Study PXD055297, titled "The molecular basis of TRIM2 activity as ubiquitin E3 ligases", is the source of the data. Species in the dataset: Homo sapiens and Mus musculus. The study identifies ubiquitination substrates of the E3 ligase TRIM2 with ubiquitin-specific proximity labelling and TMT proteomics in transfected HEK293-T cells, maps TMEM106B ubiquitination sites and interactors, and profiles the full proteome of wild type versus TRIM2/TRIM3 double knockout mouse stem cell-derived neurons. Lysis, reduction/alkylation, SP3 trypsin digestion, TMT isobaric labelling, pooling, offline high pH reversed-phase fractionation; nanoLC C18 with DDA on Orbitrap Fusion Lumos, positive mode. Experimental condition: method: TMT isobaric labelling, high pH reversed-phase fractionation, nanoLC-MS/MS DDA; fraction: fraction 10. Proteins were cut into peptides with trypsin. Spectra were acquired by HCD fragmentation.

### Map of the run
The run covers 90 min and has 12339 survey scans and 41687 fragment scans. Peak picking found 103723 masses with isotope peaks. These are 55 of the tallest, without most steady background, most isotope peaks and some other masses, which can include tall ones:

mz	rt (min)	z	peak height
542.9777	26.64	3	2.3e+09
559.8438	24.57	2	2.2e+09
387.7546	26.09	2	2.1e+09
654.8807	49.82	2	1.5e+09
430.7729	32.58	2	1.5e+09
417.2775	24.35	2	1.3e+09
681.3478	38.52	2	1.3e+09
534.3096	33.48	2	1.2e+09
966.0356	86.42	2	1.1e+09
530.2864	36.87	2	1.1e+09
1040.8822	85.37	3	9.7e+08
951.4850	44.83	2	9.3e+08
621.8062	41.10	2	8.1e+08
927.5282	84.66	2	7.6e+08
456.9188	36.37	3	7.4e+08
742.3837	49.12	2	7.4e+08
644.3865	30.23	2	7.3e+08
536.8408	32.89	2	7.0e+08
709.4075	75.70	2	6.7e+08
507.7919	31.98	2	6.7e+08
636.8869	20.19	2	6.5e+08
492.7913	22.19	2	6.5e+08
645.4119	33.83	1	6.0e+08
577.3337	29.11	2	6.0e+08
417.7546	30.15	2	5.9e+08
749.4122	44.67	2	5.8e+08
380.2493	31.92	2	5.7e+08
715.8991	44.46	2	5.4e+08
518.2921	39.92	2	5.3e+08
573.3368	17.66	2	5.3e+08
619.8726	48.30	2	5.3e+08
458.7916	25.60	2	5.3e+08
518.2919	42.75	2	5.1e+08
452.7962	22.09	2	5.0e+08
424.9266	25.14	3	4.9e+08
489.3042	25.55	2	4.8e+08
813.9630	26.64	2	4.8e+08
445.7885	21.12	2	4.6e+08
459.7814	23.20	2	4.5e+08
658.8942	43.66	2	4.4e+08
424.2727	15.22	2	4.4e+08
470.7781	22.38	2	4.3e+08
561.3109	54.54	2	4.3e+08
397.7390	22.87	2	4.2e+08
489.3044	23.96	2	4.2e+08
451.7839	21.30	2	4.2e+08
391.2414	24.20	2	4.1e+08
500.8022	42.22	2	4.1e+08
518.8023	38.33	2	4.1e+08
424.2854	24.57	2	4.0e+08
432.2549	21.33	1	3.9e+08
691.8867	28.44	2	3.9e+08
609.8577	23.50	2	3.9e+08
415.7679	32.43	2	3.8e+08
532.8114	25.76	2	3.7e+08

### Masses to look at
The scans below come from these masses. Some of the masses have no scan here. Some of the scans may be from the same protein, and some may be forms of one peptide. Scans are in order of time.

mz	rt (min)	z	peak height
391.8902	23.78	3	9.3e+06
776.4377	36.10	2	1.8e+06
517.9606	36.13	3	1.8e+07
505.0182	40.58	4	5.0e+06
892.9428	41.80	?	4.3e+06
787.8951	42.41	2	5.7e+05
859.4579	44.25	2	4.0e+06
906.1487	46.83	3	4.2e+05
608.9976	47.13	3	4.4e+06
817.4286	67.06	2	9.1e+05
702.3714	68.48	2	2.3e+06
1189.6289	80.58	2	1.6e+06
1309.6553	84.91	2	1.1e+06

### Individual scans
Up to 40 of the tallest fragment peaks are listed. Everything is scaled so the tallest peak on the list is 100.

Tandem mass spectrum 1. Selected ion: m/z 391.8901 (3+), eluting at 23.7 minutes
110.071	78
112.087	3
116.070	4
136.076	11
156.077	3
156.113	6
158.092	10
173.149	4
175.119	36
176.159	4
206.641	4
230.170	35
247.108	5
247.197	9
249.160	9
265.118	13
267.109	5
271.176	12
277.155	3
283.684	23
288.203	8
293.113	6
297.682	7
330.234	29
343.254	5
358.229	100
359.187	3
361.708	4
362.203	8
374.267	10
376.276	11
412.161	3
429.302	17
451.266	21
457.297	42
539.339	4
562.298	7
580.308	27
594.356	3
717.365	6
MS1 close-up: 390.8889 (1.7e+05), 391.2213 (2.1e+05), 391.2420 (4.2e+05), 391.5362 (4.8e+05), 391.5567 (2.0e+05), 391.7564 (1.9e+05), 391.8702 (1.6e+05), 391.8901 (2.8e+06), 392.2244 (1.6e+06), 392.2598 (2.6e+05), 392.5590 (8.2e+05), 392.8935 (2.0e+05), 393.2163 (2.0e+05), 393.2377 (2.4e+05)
Peptide: [TMT6plex]-QVHEYLR
Estimated confidence: 99%
From: Serine/threonine-protein phosphatase 2A 55 kDa regulatory subunit B alpha isoform (Ppp2r2a, Q6P1F6) (or a close relative)
Annotated peaks: 110.071 is Imm-H; 112.087 is Imm-R-NH3; 136.076 is Imm-Y; 158.092 is y1-NH3; 175.119 is y1; 230.170 is tag ion; 249.160 is YL-CO internal; 265.118 is EY-CO internal; 267.109 is HE internal; 271.176 is y2-NH3; 277.155 is YL internal; 288.203 is y2; 293.113 is EY internal; 297.682 is b3^2+; 330.234 is a1; 358.229 is b1; 359.187 is y5^2+; 362.203 is b4^2+; 429.302 is a2; 451.266 is y3; 457.297 is b2; 562.298 is y4-H2O; 580.308 is y4; 594.356 is b3; 717.365 is y5

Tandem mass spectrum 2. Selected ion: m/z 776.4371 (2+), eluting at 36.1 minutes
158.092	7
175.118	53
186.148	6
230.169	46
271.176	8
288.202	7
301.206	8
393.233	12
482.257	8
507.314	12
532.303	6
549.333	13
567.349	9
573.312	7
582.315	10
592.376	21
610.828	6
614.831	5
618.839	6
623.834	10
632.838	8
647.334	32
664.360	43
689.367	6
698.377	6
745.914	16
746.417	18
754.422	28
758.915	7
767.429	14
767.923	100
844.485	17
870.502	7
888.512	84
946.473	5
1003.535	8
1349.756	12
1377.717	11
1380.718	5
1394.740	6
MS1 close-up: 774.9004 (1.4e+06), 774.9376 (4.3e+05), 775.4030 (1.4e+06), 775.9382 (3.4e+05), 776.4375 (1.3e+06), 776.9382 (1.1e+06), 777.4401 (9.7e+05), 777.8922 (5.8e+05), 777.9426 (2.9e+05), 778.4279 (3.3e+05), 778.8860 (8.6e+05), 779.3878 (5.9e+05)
Peptide: [TMT6plex]-YRDPTTVTTLR
Estimated confidence: 99%
From: Serine/threonine-protein phosphatase 2A 55 kDa regulatory subunit B alpha isoform (Ppp2r2a, Q6P1F6)
Annotated peaks: 158.092 is y1-NH3; 175.118 is y1; 230.169 is tag ion; 271.176 is y2-NH3; 288.202 is y2; 393.233 is b1; 482.257 is b6^2+; 532.303 is b2-NH3; 549.333 is b2; 573.312 is b8-H2O^2+; 582.315 is b8^2+; 623.834 is b9-H2O^2+; 632.838 is b9^2+; 647.334 is b3-NH3; 664.360 is b3; 767.429 is precursor-H2O^2+; 767.923 is precursor-NH3^2+; 870.502 is y8-H2O; 888.512 is y8; 946.473 is b6-NH3; 1003.535 is y9

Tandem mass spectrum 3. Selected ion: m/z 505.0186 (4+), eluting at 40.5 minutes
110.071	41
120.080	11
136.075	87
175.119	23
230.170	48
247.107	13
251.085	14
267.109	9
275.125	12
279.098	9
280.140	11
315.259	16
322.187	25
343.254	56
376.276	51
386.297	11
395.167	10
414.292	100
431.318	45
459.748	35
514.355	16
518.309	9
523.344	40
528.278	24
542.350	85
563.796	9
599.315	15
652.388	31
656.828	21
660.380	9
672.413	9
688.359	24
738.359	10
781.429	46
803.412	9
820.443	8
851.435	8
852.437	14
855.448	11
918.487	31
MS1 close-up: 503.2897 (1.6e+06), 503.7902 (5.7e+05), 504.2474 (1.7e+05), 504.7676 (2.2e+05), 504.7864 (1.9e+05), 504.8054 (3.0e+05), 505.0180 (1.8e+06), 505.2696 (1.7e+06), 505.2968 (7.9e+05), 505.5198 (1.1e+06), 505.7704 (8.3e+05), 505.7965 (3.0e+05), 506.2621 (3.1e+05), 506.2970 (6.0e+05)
Peptide: [TMT6plex]-LAQYDAAHHEEFK[TMT6plex]
Estimated confidence: 99%
From: Nucleobindin-1 (Nucb1, Q02819)
Annotated peaks: 110.071 is Imm-H; 120.080 is Imm-F; 136.075 is Imm-Y; 230.170 is tag ion; 267.109 is HE internal; 275.125 is HH internal; 279.098 is YD internal; 280.140 is AAH internal; 315.259 is a1; 343.254 is b1; 376.276 is y1; 386.297 is a2; 395.167 is DAAH internal; 414.292 is b2; 459.748 is y5^2+; 514.355 is a3; 523.344 is y2; 528.278 is y6^2+; 542.350 is b3; 563.796 is y7^2+; 599.315 is y8^2+; 652.388 is y3; 656.828 is y9^2+; 738.359 is y10^2+; 781.429 is y4; 803.412 is b5-NH3; 820.443 is b5; 918.487 is y5

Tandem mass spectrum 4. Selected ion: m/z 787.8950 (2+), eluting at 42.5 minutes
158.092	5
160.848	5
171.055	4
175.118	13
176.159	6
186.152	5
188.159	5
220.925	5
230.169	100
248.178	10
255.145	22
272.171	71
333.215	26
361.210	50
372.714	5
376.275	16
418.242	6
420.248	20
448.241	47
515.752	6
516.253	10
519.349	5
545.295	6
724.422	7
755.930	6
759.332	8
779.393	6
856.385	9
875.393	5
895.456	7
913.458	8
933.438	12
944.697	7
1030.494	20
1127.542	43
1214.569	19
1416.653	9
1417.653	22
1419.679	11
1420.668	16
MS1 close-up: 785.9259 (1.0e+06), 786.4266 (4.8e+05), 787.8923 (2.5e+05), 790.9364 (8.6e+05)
Peptide: [TMT6plex]-MSPPPSSFNEPR
Estimated confidence: 99%
From: Ribonucleoprotein PTB-binding 1 (Raver1, Q9CW46)
Annotated peaks: 158.092 is y1-NH3; 175.118 is y1; 230.169 is tag ion; 255.145 is y2-NH3; 272.171 is y2; 333.215 is a1; 361.210 is b1; 420.248 is a2; 448.241 is b2; 515.752 is y9^2+; 545.295 is b3; 895.456 is b7-H2O; 913.458 is b7; 933.438 is y8; 1030.494 is y9; 1127.542 is y10; 1214.569 is y11

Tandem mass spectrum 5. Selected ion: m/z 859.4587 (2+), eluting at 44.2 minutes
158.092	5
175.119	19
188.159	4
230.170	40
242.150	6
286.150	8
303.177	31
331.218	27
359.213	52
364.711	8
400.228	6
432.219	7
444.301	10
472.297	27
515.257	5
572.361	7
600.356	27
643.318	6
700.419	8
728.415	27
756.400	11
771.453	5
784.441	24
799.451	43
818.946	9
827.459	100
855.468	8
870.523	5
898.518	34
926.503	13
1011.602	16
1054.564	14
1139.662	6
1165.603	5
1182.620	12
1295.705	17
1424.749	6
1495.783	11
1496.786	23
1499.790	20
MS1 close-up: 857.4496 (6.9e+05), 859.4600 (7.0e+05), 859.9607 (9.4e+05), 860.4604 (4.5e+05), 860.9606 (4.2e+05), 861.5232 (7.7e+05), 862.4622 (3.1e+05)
Peptide: [TMT6plex]-ELQQAVLQM[Oxidation]EQR
Estimated confidence: 99%
From: Nucleobindin-1 (Nucb1, Q02819)
Annotated peaks: 158.092 is y1-NH3; 175.119 is y1; 230.170 is tag ion; 242.150 is LQ internal; 286.150 is y2-NH3; 303.177 is y2; 331.218 is a1; 359.213 is b1; 432.219 is y3; 444.301 is a2; 472.297 is b2; 515.257 is y4-CH4SO; 572.361 is a3; 600.356 is b3; 643.318 is y5-CH4SO; 700.419 is a4; 728.415 is b4; 756.400 is y6-CH4SO; 771.453 is a5; 799.451 is b5; 827.459 is precursor-CH4SO^2+; 855.468 is y7-CH4SO; 870.523 is a6; 898.518 is b6; 926.503 is y8-CH4SO; 1011.602 is b7; 1054.564 is y9-CH4SO; 1139.662 is b8; 1182.620 is y10-CH4SO; 1295.705 is y11-CH4SO

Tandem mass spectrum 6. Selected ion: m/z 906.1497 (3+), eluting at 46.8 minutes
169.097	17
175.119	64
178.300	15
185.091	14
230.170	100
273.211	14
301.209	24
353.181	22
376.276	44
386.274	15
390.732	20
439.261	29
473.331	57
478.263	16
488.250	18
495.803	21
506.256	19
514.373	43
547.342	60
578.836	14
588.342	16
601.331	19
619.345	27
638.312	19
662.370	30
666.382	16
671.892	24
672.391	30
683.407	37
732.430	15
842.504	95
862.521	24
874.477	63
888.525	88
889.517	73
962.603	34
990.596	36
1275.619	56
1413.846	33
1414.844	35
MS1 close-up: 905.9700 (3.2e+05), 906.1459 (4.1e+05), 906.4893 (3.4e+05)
Peptide: [TMT6plex]-RPAEPPLPSPAVPGGGSGSNN[Deamidated]GNK[TMT6plex]
Estimated confidence: 90%
From: Ribonucleoprotein PTB-binding 1 (Raver1, Q9CW46)
Annotated peaks: 230.170 is tag ion; 353.181 is PSPA internal; 376.276 is y1; 386.274 is b1; 390.732 is b5^2+; 439.261 is b6^2+; 495.803 is b7^2+; 547.342 is y3; 578.836 is b9-H2O^2+; 638.312 is y12^2+; 662.370 is y4; 666.382 is b4-NH3; 671.892 is b11^2+; 672.391 is b11^2+ isotope; 683.407 is b4; 962.603 is a7; 990.596 is b7; 1275.619 is y12

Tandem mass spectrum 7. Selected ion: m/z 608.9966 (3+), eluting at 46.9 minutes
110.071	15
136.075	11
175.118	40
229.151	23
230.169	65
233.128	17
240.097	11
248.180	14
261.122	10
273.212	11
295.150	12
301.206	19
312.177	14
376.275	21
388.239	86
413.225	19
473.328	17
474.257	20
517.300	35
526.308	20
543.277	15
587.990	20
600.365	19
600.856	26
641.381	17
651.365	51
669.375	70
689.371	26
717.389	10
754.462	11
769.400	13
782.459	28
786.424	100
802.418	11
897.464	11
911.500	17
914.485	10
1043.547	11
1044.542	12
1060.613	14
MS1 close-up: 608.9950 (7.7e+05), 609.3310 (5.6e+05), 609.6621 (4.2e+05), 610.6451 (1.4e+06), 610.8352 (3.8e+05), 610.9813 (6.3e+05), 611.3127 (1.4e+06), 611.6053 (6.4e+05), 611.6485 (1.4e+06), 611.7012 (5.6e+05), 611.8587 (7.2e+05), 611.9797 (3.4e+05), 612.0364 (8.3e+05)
Peptide: [TMT6plex]-ASPPSLEQPYLTHR
Estimated confidence: 99%
From: WD repeat-containing protein 46 (Wdr46, Q9Z0H1)
Annotated peaks: 110.071 is Imm-H; 136.075 is Imm-Y; 175.118 is y1; 230.169 is tag ion; 233.128 is PY-CO internal; 261.122 is PY internal; 273.212 is a1; 295.150 is y2-NH3; 301.206 is b1; 312.177 is y2; 388.239 is b2; 413.225 is y3; 526.308 is y4; 641.381 is a5; 651.365 is b5-H2O; 669.375 is b5; 689.371 is y5; 754.462 is a6; 769.400 is y6-NH3; 782.459 is b6; 786.424 is y6; 911.500 is b7; 914.485 is y7

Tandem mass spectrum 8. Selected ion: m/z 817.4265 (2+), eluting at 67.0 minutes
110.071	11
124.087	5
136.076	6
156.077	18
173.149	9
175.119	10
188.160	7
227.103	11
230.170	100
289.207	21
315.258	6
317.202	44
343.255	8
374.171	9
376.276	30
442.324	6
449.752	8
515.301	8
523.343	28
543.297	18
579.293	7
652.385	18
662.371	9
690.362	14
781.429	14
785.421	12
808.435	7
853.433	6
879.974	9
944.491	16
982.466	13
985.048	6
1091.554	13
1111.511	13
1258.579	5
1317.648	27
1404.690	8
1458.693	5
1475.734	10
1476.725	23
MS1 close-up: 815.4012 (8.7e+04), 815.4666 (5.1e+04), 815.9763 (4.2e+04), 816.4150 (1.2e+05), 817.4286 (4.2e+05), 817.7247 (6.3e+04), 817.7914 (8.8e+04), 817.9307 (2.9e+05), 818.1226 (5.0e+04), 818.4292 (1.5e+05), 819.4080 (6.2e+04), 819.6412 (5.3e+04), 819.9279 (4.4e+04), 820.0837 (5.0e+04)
Peptide: [TMT6plex]-SPEFYEEFK[TMT6plex]
Estimated confidence: 99%
From: Dedicator of cytokinesis protein 6 (Dock6, Q8VDR9)
Annotated peaks: 136.076 is Imm-Y; 227.103 is PE internal; 230.170 is tag ion; 289.207 is a1; 317.202 is b1; 374.171 is PEF internal; 376.276 is y1; 515.301 is a3; 523.343 is y2; 543.297 is b3; 652.385 is y3; 662.371 is a4; 690.362 is b4; 781.429 is y4; 853.433 is b5; 944.491 is y5; 982.466 is b6; 1091.554 is y6; 1111.511 is b7; 1258.579 is b8; 1317.648 is y8

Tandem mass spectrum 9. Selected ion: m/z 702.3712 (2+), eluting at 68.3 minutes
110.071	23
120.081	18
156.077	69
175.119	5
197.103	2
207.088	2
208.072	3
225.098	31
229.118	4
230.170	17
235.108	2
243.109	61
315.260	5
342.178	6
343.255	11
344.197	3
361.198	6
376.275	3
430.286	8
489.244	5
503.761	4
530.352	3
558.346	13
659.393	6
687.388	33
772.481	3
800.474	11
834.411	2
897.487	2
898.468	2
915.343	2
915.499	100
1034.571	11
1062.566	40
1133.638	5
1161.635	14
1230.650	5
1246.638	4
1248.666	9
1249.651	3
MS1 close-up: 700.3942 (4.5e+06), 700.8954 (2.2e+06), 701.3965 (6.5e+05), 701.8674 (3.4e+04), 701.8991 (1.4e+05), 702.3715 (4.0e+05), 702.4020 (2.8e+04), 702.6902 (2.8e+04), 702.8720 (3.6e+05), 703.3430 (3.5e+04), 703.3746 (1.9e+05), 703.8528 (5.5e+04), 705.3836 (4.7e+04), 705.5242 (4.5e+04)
Peptide: [TMT6plex]-LSQELDFVSH
Estimated confidence: 99%
From: Nucleobindin-1 (Nucb1, Q02819)
Annotated peaks: 110.071 is Imm-H; 120.081 is Imm-F; 156.077 is y1; 225.098 is y2-H2O; 229.118 is LD internal; 230.170 is tag ion; 243.109 is y2; 315.260 is a1; 342.178 is y3; 343.255 is b1; 430.286 is b2; 489.244 is y4; 530.352 is a3; 558.346 is b3; 659.393 is a4; 687.388 is b4; 772.481 is a5; 800.474 is b5; 897.487 is b6-H2O; 898.468 is b6-NH3; 915.499 is b6; 1034.571 is a7; 1062.566 is b7; 1133.638 is a8; 1161.635 is b8; 1230.650 is b9-H2O; 1248.666 is b9

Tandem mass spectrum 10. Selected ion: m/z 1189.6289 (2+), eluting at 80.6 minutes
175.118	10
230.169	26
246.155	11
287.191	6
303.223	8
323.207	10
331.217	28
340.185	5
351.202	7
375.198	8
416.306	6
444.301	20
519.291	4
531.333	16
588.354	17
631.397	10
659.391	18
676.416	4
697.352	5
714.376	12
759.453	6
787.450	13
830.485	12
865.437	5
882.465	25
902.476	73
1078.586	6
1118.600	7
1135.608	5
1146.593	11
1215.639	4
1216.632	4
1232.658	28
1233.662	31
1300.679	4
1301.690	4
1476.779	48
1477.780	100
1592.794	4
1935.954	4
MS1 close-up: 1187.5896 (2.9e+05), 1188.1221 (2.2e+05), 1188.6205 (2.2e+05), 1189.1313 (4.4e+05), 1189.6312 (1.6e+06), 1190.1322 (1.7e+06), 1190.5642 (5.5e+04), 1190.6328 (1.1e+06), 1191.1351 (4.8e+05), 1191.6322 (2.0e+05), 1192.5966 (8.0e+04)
Peptide: [TMT6plex]-TLSGAQDPFPGPVPAPLEEAR
Estimated confidence: 99%
From: WD repeat-containing protein 46 (Wdr46, Q9Z0H1)
Annotated peaks: 175.118 is y1; 230.169 is tag ion; 246.155 is y2; 303.223 is a1; 331.217 is b1; 340.185 is PLE internal; 351.202 is PGPV internal; 375.198 is y3; 416.306 is a2; 444.301 is b2; 519.291 is PGPVPA internal; 531.333 is b3; 588.354 is b4; 631.397 is a5; 659.391 is b5; 697.352 is y6-NH3; 714.376 is y6; 759.453 is a6; 787.450 is b6; 865.437 is y8-NH3; 882.465 is y8; 902.476 is b7; 1078.586 is y10; 1118.600 is a9; 1135.608 is y11; 1146.593 is b9; 1215.639 is y12-NH3; 1216.632 is y12-NH3 isotope; 1232.658 is y12; 1233.662 is y12 isotope; 1300.679 is b11; 1301.690 is b11 isotope; 1476.779 is y14

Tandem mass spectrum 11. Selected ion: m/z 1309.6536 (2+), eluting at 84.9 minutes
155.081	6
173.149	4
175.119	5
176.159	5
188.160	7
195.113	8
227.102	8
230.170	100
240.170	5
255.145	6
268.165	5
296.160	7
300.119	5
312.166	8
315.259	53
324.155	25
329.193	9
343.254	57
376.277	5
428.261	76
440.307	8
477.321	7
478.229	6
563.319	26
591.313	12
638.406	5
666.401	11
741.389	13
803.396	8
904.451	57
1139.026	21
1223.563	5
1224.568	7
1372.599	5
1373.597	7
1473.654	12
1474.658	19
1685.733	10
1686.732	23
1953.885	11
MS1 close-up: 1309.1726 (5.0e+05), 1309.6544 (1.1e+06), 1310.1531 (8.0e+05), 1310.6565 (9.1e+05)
Peptide: [TMT6plex]-LPPEPGLPDSYGFDYPTDVGPR
Estimated confidence: 99%
From: Ribonucleoprotein PTB-binding 1 (Raver1, Q9CW46)
Annotated peaks: 155.081 is PG internal; 175.119 is y1; 195.113 is PP internal; 227.102 is PE internal; 230.170 is tag ion; 255.145 is y2-NH3; 268.165 is PGL internal; 300.119 is PDS internal; 312.166 is y3-NH3; 315.259 is a1; 324.155 is PPE internal; 329.193 is y3; 343.254 is b1; 428.261 is y4; 440.307 is b2; 478.229 is PPEPG internal; 591.313 is PPEPGL internal; 638.406 is a4; 666.401 is b4; 741.389 is y7; 904.451 is y8; 1223.563 is y11; 1224.568 is y11 isotope; 1473.654 is y13; 1474.658 is y13 isotope; 1685.733 is y15

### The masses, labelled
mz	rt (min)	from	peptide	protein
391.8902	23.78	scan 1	[TMT6plex]-QVHEYLR	Ppp2r2a (or a close relative)
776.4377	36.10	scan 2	[TMT6plex]-YRDPTTVTTLR	Ppp2r2a
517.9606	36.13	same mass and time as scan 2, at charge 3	[TMT6plex]-YRDPTTVTTLR	Ppp2r2a
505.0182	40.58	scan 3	[TMT6plex]-LAQYDAAHHEEFK[TMT6plex]	Nucb1
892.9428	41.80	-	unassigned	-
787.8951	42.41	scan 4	[TMT6plex]-MSPPPSSFNEPR	Raver1
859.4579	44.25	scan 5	[TMT6plex]-ELQQAVLQM[Oxidation]EQR	Nucb1
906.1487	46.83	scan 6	[TMT6plex]-RPAEPPLPSPAVPGGGSGSNN[Deamidated]GNK[TMT6plex]	Raver1
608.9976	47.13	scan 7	[TMT6plex]-ASPPSLEQPYLTHR	Wdr46
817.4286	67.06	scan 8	[TMT6plex]-SPEFYEEFK[TMT6plex]	Dock6
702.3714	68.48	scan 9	[TMT6plex]-LSQELDFVSH	Nucb1
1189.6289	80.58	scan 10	[TMT6plex]-TLSGAQDPFPGPVPAPLEEAR	Wdr46
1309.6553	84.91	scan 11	[TMT6plex]-LPPEPGLPDSYGFDYPTDVGPR	Raver1

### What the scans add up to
- Scans 1 and 2: 2 peptides of Serine/threonine-protein phosphatase 2A 55 kDa regulatory subunit B alpha isoform (Ppp2r2a, Q6P1F6). These scans cover residues 143-153 and 324-330 of its 447 residues. 1 of the peptides could also come from a close relative.
- Scans 3, 5 and 9: 3 peptides of Nucleobindin-1 (Nucb1, Q02819). These scans cover residues 84-93, 164-176 and 387-398 of its 459 residues.
- Scans 4, 6 and 11: 3 peptides of Ribonucleoprotein PTB-binding 1 (Raver1, Q9CW46). These scans cover residues 543-566, 583-604 and 625-636 of its 748 residues.
- Scans 7 and 10: 2 peptides of WD repeat-containing protein 46 (Wdr46, Q9Z0H1). These scans cover residues 89-109 and 431-444 of its 622 residues.